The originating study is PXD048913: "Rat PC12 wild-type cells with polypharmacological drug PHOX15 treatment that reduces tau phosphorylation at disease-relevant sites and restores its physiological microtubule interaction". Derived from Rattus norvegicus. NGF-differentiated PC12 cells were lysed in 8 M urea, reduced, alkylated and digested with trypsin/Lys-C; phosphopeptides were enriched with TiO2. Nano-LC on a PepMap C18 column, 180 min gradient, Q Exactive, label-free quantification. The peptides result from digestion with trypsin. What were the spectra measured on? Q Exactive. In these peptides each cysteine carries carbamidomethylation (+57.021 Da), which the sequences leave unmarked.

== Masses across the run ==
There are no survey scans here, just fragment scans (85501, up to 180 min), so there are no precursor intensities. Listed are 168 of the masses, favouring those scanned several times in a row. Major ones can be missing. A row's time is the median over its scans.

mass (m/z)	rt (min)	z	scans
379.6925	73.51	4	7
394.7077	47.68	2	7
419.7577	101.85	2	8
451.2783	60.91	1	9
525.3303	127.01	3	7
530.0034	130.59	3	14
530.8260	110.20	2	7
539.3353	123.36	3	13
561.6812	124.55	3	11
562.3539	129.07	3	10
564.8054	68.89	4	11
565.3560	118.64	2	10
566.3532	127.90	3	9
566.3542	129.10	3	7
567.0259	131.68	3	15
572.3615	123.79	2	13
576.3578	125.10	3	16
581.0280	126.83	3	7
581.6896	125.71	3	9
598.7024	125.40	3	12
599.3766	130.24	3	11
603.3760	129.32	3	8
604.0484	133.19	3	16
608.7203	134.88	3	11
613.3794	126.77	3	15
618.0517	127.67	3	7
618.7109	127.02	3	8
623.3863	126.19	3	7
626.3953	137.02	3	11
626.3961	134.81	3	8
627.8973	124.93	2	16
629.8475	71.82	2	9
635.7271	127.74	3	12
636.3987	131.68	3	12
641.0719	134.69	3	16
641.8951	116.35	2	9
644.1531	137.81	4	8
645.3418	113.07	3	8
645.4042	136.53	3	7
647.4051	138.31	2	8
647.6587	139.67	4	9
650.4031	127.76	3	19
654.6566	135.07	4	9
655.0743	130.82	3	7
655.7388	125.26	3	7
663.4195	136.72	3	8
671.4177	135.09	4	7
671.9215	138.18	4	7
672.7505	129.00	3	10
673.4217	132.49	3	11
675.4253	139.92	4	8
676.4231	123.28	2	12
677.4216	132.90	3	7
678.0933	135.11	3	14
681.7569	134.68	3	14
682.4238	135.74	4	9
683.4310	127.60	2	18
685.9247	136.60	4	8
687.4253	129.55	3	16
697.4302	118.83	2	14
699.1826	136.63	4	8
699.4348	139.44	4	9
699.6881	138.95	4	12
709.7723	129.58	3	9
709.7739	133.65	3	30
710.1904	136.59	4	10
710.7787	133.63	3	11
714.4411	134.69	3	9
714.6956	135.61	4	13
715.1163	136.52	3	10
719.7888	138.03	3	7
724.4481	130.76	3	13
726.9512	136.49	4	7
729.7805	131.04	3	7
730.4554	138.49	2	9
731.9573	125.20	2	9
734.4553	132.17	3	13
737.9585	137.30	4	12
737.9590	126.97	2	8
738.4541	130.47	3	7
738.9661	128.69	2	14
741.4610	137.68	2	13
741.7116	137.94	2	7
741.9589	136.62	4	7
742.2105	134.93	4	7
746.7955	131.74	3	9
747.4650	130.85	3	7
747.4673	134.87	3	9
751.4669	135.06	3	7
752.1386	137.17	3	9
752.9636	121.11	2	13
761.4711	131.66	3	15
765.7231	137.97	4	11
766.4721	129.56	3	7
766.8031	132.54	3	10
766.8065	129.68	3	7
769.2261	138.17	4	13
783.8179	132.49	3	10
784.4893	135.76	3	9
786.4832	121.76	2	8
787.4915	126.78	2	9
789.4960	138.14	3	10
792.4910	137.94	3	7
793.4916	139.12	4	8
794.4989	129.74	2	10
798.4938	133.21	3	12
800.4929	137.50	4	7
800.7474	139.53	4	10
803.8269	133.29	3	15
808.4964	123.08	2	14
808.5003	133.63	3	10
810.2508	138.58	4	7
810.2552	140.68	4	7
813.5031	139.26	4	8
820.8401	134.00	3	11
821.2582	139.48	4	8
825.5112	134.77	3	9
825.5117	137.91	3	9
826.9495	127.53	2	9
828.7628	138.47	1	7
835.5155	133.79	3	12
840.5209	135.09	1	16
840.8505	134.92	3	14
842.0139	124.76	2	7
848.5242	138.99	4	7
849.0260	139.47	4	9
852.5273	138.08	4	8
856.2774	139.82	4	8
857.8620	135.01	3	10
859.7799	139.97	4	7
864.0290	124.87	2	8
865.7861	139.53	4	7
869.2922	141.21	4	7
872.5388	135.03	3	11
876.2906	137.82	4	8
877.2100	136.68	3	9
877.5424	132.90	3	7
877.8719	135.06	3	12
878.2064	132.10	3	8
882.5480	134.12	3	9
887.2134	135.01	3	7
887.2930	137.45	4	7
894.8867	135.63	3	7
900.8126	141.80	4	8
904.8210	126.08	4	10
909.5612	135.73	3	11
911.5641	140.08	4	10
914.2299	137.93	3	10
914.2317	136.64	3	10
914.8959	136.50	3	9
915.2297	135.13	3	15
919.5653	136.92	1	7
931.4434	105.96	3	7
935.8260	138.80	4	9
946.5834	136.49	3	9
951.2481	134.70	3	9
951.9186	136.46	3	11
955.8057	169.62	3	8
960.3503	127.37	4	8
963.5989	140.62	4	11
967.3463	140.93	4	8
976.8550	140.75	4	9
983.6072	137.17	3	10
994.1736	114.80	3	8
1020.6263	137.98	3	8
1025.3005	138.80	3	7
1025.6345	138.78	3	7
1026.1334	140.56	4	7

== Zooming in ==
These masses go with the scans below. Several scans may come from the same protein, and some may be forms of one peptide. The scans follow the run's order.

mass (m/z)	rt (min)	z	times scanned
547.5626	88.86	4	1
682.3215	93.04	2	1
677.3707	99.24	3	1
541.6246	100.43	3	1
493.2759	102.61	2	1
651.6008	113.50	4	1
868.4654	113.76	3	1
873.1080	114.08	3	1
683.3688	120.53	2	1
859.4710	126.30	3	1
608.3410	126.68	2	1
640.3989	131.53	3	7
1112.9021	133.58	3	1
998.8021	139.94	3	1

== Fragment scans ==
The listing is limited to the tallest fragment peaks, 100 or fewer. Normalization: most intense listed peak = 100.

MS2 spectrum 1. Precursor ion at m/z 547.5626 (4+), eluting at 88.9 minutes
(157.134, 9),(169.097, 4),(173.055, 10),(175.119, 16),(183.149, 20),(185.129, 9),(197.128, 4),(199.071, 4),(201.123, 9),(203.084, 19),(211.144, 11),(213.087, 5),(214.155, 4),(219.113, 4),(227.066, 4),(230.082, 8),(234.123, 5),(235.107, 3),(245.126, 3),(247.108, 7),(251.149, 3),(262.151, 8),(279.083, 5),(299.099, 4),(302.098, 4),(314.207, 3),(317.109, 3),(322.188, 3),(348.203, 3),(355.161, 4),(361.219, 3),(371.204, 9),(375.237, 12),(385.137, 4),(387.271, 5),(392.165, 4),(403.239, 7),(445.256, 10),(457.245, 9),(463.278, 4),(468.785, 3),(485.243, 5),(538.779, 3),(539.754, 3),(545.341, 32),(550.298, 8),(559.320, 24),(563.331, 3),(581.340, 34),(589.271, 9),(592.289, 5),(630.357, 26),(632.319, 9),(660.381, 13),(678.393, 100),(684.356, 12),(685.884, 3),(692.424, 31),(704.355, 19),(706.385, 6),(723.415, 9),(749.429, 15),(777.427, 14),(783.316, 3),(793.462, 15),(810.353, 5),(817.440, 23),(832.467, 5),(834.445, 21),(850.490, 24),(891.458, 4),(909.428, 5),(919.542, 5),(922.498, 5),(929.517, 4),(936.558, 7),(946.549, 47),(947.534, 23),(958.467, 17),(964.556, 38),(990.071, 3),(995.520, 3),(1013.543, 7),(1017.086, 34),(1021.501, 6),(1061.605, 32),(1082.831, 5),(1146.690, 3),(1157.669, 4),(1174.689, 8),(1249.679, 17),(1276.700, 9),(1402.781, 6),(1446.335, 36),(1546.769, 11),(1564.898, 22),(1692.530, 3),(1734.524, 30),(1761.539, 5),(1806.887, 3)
Ranking:
1) QLVRPEQLPIYTAPPLHSK	99%
Fragment assignments: y3 at 371.204, y5 at 581.340, y6 at 678.393, y7 at 749.429, y9 at 1013.543, b6 at 723.415, b8 at 964.556, b9 at 1061.605, b10 at 1174.689, y5-H2O at 563.331, y6-H2O at 660.381, y8-H2O at 832.467, b6-NH3 at 706.385, b7-NH3 at 834.445, b8-H2O at 946.549, b8-NH3 at 947.534, b10-NH3 at 1157.669, a2 at 214.155, a8 at 936.558, int(PLH) at 348.203, int(PEQ) at 355.161, int(PPLH) at 445.256

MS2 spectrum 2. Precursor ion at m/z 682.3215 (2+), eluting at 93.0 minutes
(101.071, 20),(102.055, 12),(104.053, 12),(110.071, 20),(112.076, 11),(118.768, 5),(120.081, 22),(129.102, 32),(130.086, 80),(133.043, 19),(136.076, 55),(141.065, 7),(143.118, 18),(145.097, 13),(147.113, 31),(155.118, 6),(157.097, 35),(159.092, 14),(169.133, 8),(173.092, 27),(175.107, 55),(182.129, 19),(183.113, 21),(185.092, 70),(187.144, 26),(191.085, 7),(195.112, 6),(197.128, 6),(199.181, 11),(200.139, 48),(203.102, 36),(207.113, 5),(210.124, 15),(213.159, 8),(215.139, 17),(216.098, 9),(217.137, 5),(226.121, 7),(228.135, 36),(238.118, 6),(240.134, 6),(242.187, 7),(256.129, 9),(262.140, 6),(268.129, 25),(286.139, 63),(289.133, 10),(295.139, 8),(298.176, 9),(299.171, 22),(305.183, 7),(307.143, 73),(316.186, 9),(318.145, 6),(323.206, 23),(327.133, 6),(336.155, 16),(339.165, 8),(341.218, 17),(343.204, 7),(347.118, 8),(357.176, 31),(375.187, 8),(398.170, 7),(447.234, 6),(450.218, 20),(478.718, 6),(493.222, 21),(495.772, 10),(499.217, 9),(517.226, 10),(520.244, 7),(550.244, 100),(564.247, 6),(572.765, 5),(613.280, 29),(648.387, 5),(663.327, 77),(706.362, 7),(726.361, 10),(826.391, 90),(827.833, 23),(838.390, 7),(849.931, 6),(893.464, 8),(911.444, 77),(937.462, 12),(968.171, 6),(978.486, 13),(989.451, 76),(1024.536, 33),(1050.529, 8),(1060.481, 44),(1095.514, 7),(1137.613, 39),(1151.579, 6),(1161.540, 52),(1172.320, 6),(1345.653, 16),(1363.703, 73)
Ranking:
1) TTTAYYIGWCK	99%
Fragment assignments: y1 at 147.113, y2 at 307.143, y3 at 493.222, y4 at 550.244, y5 at 663.327, y6 at 826.391, y7 at 989.451, y8 at 1060.481, y9 at 1161.540, b2 at 203.102, b4 at 375.187, y1-H2O at 129.102, y1-NH3 at 130.086, y2-H2O at 289.133, y9-NH3++ at 572.765, b2-H2O at 185.092, b3-H2O at 286.139, b4-H2O at 357.176, b5-H2O at 520.244, a2 at 175.107, int(TA-CO) at 145.097, int(TA) at 173.092, int(TAY-H2O) at 318.145, int(YY) at 327.133, int(TAY) at 336.155, int(WC) at 347.118, int(AYY) at 398.170, int(TAYY) at 499.217, int(IGWC) at 517.226, immonium C(cam) at 133.043, immonium Y at 136.076, immonium W at 159.092
Probable second peptide in the scan: QVLIGQLYSTDK/2 at m/z 682.87, with b2 at 228.135, y2 at 262.140, b3 at 341.218, y4 at 450.218, y5 at 613.280, y6 at 726.361, y8 at 911.444, y9 at 1024.536, y10 at 1137.613

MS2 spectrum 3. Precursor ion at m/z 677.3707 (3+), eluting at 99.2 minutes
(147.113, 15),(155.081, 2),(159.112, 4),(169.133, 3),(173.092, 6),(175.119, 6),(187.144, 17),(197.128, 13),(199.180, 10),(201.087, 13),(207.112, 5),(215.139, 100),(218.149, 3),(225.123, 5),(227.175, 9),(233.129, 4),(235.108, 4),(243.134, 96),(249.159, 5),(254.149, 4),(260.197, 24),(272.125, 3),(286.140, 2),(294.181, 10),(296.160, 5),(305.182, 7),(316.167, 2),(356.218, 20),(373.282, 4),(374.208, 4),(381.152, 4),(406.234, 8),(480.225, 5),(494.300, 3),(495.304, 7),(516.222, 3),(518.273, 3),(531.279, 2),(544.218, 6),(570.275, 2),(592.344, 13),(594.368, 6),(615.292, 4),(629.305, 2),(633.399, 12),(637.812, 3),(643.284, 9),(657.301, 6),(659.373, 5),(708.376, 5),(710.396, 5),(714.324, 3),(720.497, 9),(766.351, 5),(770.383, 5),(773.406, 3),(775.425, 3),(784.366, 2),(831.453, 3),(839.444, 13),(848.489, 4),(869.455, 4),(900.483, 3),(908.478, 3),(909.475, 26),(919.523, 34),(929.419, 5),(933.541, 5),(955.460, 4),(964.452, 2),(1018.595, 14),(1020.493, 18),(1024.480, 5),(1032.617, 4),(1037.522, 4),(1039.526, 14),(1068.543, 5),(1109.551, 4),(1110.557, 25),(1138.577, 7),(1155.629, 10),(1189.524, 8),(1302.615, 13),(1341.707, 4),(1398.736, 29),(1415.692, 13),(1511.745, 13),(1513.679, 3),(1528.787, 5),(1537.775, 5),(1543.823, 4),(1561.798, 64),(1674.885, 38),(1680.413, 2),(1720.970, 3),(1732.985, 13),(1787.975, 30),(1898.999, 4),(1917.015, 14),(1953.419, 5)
Ranking:
1) IEILYGGEHVAQSPYILK	99%
Fragment assignments: y1 at 147.113, y2 at 260.197, y3 at 373.282, y3++ at 187.144, y5 at 633.399, y7 at 848.489, y8 at 919.523, y9 at 1018.595, y12 at 1341.707, y13 at 1398.736, y14 at 1561.798, y15 at 1674.885, y16 at 1787.975, y17 at 1917.015, b2 at 243.134, b3 at 356.218, y7-NH3 at 831.453, y17-H2O at 1898.999, b2-H2O at 225.123, a2 at 215.139, int(IL-CO) at 199.180, int(IL) at 227.175, int(PYI) at 374.208, int(GGEH) at 381.152

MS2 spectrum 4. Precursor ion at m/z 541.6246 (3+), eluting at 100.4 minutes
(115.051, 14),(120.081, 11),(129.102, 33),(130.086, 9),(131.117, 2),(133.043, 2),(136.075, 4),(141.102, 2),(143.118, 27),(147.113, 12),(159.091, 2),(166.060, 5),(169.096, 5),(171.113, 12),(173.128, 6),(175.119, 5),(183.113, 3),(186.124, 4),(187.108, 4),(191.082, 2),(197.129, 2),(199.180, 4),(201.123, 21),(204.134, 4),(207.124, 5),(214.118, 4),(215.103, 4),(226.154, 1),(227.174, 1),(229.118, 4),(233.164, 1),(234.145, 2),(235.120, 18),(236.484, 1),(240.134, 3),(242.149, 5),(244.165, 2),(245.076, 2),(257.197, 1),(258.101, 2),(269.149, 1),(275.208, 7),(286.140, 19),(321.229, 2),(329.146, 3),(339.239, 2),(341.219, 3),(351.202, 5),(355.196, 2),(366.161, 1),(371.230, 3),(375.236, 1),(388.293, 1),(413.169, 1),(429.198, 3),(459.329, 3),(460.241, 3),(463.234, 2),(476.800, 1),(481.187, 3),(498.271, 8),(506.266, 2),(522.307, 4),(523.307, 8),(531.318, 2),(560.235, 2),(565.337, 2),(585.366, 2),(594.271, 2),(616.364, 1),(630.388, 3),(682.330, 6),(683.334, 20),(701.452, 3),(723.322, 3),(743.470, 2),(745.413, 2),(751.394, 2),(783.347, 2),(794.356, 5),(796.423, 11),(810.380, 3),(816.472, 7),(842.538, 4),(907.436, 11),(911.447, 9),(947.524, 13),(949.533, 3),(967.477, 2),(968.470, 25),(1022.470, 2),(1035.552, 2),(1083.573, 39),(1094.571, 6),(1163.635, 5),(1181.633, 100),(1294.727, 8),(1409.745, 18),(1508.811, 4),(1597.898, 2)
Ranking:
1) (carb)-AVDIPHMDIEALKK	85%
Fragment assignments: y1 at 147.113, y2 at 275.208, y3 at 388.293, y4 at 459.329, y6 at 701.452, y7 at 816.472, y8 at 947.524, y10 at 1181.633, y11 at 1294.727, y12 at 1409.745, y13 at 1508.811, b1 at 115.051, b2 at 214.118, b3 at 329.146, y1-H2O at 129.102, y1-NH3 at 130.086, y2-H2O at 257.197, y10-H2O at 1163.635, a2 at 186.124, int(PHM) at 366.161, int(DIEA) at 429.198, int(PHMD) at 481.187, int(PHMDI) at 594.271

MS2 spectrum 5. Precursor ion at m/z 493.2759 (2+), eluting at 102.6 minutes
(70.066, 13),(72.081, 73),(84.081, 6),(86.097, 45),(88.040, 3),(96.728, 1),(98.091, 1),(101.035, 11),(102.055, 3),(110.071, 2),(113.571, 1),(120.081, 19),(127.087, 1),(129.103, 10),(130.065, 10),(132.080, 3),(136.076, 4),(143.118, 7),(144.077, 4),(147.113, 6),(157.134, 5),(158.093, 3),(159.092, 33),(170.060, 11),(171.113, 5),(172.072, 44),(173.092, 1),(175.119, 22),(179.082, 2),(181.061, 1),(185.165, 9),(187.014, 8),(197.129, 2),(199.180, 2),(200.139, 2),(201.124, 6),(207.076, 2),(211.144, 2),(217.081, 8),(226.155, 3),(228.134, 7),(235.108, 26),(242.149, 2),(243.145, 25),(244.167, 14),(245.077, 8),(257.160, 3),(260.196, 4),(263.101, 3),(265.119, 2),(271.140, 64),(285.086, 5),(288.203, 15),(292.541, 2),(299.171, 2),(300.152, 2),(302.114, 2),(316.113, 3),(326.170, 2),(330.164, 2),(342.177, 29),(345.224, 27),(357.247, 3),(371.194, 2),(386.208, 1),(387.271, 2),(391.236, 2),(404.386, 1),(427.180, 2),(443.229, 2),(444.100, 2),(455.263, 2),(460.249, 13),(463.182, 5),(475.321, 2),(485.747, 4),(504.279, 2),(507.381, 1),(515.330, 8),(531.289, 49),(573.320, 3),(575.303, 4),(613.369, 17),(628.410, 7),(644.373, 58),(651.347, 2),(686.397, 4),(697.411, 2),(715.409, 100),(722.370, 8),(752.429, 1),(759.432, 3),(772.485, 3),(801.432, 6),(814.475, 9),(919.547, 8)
Ranking:
1) (carb)-GAVAIADAVR	85%
Fragment assignments: y1 at 175.119, y3 at 345.224, y4 at 460.249, y5 at 531.289, y6 at 644.373, y7 at 715.409, y8 at 814.475, b1 at 101.035, b2 at 172.072, b3 at 271.140, b4 at 342.177, b5 at 455.263, y1-NH3 at 158.093, y2-NH3 at 257.160, y4-NH3 at 443.229, a2 at 144.077, a3 at 243.145, int(AV-CO) at 143.118, int(AV) at 171.113, int(AVA) at 242.149, int(AIAD) at 371.194, immonium V at 72.081, immonium L/I at 86.097, immonium D at 88.040

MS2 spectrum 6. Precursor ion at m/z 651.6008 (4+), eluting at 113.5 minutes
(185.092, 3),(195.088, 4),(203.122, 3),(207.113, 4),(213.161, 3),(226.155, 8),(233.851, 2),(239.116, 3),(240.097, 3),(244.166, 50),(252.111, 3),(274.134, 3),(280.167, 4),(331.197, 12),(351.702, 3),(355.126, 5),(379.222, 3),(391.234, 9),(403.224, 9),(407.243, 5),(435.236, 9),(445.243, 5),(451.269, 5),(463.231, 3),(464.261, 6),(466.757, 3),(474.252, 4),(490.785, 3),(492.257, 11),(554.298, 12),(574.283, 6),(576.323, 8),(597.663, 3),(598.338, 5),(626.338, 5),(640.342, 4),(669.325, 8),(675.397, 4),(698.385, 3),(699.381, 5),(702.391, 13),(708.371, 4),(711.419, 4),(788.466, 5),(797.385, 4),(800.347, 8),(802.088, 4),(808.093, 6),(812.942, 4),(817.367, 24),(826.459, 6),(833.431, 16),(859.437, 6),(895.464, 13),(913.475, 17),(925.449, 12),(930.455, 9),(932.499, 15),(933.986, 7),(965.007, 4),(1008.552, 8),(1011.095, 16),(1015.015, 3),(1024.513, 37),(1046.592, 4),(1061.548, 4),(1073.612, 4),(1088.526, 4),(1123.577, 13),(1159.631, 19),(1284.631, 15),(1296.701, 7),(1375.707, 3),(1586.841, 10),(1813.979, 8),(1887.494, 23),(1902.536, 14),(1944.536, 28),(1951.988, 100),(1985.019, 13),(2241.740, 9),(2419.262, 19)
Ranking:
1) AIPSLHGPLMVLNHVVQQDYFPK	99%
Fragment assignments: y2 at 244.166, y3 at 391.234, y4 at 554.298, y5 at 669.325, y6 at 797.385, y7 at 925.449, y7++ at 463.231, y8 at 1024.513, y9 at 1123.577, y13 at 1586.841, y14++ at 859.437, y17 at 1985.019, y18++ at 1061.548, y21 at 2419.262, y2-H2O at 226.155, int(PSLH) at 435.236, int(VLNH) at 464.261, int(PSLHG) at 492.257

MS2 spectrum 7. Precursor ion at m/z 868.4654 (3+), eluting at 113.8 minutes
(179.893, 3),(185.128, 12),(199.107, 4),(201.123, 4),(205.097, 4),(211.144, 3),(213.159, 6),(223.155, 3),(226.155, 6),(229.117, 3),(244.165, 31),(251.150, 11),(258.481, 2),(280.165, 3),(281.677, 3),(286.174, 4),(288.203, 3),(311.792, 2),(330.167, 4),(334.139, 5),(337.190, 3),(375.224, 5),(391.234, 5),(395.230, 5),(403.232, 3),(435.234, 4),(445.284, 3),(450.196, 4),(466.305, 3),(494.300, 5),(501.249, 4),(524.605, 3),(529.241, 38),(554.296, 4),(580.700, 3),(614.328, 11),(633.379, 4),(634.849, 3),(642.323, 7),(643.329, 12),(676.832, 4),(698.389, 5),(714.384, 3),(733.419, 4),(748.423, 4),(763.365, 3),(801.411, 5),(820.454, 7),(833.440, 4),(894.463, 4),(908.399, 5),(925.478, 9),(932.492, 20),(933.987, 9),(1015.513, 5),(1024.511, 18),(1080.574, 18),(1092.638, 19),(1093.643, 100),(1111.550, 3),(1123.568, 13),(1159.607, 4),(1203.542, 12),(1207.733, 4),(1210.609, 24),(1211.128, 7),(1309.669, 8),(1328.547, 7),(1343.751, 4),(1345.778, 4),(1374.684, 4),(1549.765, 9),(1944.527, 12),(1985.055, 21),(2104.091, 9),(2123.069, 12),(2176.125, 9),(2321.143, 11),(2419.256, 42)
Same neutral mass as scan 6, at another charge and at about the same time. Recurring here: that scan's y2, y3, y4, y8, y9 and y21.
Ranking:
1) AIPSLHGPLMVLNHVVQQDYFPK	90%
Fragment assignments: y2 at 244.165, y3 at 391.234, y4 at 554.296, y8 at 1024.511, y9 at 1123.568, y11 at 1374.684, y21 at 2419.256, b2 at 185.128, b13 at 1343.751, y2-H2O at 226.155, y18-H2O at 2104.091, int(PSLH) at 435.234

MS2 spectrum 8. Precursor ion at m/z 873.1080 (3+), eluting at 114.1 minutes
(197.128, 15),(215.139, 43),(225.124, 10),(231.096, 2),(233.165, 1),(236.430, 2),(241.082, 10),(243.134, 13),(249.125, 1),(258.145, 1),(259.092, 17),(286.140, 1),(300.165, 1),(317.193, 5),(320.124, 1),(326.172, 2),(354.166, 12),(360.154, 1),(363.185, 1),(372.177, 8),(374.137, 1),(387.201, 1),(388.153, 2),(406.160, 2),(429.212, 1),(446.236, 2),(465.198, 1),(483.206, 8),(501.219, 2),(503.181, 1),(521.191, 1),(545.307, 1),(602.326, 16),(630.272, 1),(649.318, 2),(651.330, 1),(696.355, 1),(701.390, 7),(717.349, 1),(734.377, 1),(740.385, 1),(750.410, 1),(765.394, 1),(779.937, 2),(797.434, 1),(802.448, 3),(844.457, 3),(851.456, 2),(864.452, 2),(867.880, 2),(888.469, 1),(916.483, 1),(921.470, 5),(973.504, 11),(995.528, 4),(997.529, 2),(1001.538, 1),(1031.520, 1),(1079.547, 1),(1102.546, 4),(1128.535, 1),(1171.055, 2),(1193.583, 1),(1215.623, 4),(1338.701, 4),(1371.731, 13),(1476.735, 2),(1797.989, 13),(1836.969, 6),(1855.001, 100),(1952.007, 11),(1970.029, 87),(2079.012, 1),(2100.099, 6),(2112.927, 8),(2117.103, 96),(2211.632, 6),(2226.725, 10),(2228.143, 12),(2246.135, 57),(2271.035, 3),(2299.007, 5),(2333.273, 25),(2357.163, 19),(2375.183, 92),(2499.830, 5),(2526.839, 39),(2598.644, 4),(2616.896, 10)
Ranking:
1) EIEEFDGLEALRLEGNTVGVEAAR	99%
Fragment assignments: y3 at 317.193, y4 at 446.236, y5 at 545.307, y6 at 602.326, y7 at 701.390, y8 at 802.448, y9 at 916.483, y10 at 973.504, y11 at 1102.546, y12 at 1215.623, y13 at 1371.731, y17 at 1797.989, y18 at 1855.001, y19 at 1970.029, y20 at 2117.103, y21 at 2246.135, y22 at 2375.183, b2 at 243.134, b3 at 372.177, b4 at 501.219, y3-NH3 at 300.165, y4-NH3 at 429.212, y19-H2O at 1952.007, y21-H2O at 2228.143, y22-H2O at 2357.163, b2-H2O at 225.124, b3-H2O at 354.166, b4-H2O at 483.206, b5-H2O at 630.272, a2 at 215.139, int(EE-CO) at 231.096, int(EE-H2O) at 241.082, int(TVG) at 258.145, int(EE) at 259.092, int(DGL) at 286.140, int(FDG) at 320.124, int(EEF-H2O) at 388.153, int(EEF) at 406.160, int(EEFD) at 521.191

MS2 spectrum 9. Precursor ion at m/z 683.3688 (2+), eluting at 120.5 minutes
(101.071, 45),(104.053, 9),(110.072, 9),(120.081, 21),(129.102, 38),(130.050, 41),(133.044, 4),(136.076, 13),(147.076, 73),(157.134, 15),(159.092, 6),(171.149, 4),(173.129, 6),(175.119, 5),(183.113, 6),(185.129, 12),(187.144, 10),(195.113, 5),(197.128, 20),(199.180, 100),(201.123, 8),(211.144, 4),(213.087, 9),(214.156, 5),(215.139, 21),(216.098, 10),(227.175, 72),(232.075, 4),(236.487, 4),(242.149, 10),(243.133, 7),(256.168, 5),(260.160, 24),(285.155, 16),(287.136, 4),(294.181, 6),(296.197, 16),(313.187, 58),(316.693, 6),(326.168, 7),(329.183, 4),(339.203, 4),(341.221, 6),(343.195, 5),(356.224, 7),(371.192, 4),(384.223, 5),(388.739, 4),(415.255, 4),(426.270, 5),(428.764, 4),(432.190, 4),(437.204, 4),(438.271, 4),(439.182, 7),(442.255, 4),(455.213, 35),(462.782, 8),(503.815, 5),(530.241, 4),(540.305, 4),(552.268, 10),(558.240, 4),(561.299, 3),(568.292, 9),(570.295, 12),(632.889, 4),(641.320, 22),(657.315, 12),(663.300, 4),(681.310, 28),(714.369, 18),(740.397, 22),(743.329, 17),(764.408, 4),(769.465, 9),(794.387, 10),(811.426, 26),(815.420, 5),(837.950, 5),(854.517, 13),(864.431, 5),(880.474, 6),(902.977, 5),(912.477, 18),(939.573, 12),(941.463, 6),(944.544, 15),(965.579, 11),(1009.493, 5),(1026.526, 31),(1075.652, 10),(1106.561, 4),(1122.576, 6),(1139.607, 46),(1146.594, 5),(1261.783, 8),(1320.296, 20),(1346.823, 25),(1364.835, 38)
Ranking:
1) ALQLPEPDLEIQ	98%
Fragment assignments: y1 at 147.076, y2 at 260.160, y6 at 714.369, b2 at 185.129, b3 at 313.187, b4 at 426.270, b8 at 864.431, b10 at 1106.561, y1-NH3 at 130.050, y2-H2O at 242.149, y2-NH3 at 243.133, y3-H2O at 371.192, a2 at 157.134, immonium Q at 101.071
Probable second peptide in the scan: IILNTAVAEFFK/2 at m/z 683.39, with b2 at 227.175, y2 at 294.181, y4 at 570.295, y6 at 740.397, y8 at 912.477, y9 at 1026.526, y10 at 1139.607

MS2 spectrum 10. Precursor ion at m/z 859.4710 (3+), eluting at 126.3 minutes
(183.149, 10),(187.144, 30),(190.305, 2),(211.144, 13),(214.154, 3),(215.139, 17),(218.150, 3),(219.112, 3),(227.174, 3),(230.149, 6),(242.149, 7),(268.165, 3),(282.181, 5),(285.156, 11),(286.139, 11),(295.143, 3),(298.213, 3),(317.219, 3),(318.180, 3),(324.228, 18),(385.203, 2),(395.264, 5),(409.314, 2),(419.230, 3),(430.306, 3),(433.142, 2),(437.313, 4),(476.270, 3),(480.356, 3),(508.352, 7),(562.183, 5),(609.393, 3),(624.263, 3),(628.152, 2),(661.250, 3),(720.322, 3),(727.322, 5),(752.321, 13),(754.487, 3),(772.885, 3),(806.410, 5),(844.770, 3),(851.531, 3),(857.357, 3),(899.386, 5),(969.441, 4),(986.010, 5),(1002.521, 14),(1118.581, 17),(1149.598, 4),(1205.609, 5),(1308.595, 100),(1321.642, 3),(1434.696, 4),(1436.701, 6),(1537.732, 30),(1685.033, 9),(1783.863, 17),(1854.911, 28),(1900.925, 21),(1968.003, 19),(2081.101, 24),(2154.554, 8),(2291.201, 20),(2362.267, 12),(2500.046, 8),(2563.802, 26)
Ranking:
1) TLAPLLLAFVTKPNGALESCSFAR	90%
Fragment assignments: y6 at 727.322, y8 at 969.441, y12 at 1308.595, y13 at 1436.701, y14 at 1537.732, y16 at 1783.863, y17 at 1854.911, y18 at 1968.003, y19 at 2081.101, y21 at 2291.201, y22 at 2362.267, b2 at 215.139, b6 at 609.393, b3-H2O at 268.165, a2 at 187.144, int(PL-CO) at 183.149, int(PL) at 211.144, int(AF) at 219.112, int(LL) at 227.174, int(TK) at 230.149, int(GAL) at 242.149, int(LAP) at 282.181, int(LLA) at 298.213, int(AFV) at 318.180, int(PLL) at 324.228, int(LAPL) at 395.264, int(AFVT) at 419.230, int(PLLL) at 437.313

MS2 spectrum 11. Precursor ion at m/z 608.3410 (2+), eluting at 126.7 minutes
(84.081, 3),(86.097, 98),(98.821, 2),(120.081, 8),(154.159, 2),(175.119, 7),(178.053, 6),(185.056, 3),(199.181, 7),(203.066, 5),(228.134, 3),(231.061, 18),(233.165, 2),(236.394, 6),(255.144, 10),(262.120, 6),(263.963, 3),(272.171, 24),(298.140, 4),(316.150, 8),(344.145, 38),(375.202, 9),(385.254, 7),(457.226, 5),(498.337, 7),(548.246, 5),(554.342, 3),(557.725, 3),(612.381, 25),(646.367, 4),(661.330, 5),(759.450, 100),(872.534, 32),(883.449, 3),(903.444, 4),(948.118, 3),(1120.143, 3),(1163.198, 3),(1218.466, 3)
Ranking:
1) DDLIFNIIPR	99%
Fragment assignments: y1 at 175.119, y2 at 272.171, y3 at 385.254, y4 at 498.337, y5 at 612.381, y6 at 759.450, y7 at 872.534, b2 at 231.061, b3 at 344.145, b4 at 457.226, y2-NH3 at 255.144, a2 at 203.066, a3 at 316.150, int(NI) at 228.134, int(FN) at 262.120, int(IFN) at 375.202, immonium L/I at 86.097, immonium F at 120.081

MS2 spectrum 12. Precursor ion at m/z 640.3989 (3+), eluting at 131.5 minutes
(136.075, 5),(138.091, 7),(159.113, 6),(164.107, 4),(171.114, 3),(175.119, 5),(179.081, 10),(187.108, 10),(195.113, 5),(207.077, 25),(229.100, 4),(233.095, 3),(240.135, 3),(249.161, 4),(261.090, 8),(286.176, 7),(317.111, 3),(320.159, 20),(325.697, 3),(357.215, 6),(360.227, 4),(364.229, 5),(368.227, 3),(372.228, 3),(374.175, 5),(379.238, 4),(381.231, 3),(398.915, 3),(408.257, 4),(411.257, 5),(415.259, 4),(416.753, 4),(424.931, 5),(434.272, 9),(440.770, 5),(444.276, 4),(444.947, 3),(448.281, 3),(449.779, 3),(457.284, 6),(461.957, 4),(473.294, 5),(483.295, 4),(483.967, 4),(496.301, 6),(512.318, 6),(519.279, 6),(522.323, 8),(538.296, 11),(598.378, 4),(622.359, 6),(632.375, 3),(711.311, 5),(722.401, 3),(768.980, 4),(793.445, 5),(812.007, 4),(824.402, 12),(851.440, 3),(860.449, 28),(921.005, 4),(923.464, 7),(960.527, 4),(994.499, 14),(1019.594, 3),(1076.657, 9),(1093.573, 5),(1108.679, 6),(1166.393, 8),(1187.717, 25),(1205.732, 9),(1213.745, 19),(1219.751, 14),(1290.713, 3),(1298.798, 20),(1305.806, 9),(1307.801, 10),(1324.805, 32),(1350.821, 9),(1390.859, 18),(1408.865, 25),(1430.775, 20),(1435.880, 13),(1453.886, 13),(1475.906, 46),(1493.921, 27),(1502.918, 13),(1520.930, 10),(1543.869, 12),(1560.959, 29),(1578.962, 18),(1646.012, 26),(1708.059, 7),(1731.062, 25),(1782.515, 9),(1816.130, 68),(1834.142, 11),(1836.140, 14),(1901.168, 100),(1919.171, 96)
Ranking: unidentified

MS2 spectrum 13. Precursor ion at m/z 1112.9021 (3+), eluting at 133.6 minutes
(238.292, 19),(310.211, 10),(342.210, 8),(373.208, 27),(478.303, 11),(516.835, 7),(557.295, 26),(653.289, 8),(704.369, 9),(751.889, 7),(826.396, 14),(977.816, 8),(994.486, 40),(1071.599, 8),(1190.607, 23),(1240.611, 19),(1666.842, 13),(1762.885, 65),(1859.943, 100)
Ranking:
1) ILDPNSGEPAPVLSSPPPTDLSTFLSFPSPEK	90%
Fragment assignments: y3 at 373.208, y5 at 557.295, y6 at 704.369, y16 at 1762.885, y17 at 1859.943, b8 at 826.396, b10 at 994.486, b12 at 1190.607, int(PVL) at 310.211, int(PAPVL) at 478.303

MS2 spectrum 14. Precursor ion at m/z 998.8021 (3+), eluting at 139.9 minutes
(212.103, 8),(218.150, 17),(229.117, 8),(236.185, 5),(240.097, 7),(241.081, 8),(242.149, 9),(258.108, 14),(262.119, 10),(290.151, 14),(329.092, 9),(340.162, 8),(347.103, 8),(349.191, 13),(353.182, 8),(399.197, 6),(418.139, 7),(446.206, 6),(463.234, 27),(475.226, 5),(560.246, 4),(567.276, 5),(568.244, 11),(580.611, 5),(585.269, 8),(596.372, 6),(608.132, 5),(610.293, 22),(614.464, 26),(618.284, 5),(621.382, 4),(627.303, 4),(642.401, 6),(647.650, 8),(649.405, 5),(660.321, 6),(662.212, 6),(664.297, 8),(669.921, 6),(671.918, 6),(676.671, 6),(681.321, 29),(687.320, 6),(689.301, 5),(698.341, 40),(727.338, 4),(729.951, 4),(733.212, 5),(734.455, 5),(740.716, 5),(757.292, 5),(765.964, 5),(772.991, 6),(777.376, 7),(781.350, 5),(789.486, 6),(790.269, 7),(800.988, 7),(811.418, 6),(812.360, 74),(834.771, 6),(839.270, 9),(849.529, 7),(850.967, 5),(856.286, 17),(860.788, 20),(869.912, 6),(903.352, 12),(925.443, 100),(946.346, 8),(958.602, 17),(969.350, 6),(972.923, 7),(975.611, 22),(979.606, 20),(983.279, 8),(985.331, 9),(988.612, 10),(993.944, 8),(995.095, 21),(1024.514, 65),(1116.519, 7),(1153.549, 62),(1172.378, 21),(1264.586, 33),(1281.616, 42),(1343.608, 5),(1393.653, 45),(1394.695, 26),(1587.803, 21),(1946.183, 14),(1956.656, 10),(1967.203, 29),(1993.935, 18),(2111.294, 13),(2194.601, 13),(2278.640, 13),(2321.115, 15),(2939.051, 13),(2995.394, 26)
Ranking:
1) LDLNGNALGEEGCEQLQEVLDSFNMAK	99%
Fragment assignments: y2 at 218.150, y3 at 349.191, y4 at 463.234, y5 at 610.293, y7 at 812.360, y8 at 925.443, y9 at 1024.514, y10 at 1153.549, y11 at 1281.616, y12 at 1394.695, b2 at 229.117, b6 at 627.303, b7 at 698.341, b8 at 811.418, b13 at 1343.608, y4-NH3 at 446.206, y6-H2O++ at 340.162, y11-NH3 at 1264.586, b7-NH3 at 681.321, int(EQ-H2O) at 240.097, int(QL) at 242.149, int(EQ) at 258.108, int(FN) at 262.119, int(EGC-H2O) at 329.092, int(EGC) at 347.103, int(LNGN) at 399.197, int(CEQ) at 418.139

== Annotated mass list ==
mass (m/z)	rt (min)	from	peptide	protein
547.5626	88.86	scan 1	QLVRPEQLPIYTAPPLHSK	Apool
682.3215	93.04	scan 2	TTTAYYIGWCK	Apool
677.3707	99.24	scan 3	IEILYGGEHVAQSPYILK	Poglut3
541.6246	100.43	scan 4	(carb)-AVDIPHMDIEALKK	Rpl10a
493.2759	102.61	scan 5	(carb)-GAVAIADAVR	Rangap1
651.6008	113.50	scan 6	AIPSLHGPLMVLNHVVQQDYFPK	Rangap1
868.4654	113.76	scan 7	AIPSLHGPLMVLNHVVQQDYFPK	Rangap1
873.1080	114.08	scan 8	EIEEFDGLEALRLEGNTVGVEAAR	Rangap1
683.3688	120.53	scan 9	ALQLPEPDLEIQ	Tmem126a
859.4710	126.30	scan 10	TLAPLLLAFVTKPNGALESCSFAR	Rangap1
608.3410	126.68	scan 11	DDLIFNIIPR	Tmem126a
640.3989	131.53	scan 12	unassigned	-
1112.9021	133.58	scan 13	ILDPNSGEPAPVLSSPPPTDLSTFLSFPSPEK	Rangap1
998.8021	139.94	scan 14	LDLNGNALGEEGCEQLQEVLDSFNMAK	Rangap1

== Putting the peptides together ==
- Scans 1 and 2: 2 peptides of MICOS complex subunit (Apool, A6IV95). These scans cover residues 34-52 and 70-80 of its 265 residues.
- Scans 5, 6, 7, 8, 10, 13 and 14: 6 peptides of Ran GTPase-activating protein 1 (Rangap1, A0A0G2K5R3). These scans cover residues 92-115, 328-337, 374-400, 461-492 and 578-624 of its 634 residues.
- Scans 9 and 11: 2 peptides of Transmembrane protein 126A (Tmem126a, Q5HZA9). These scans cover residues 11-20 and 185-196 of its 196 residues.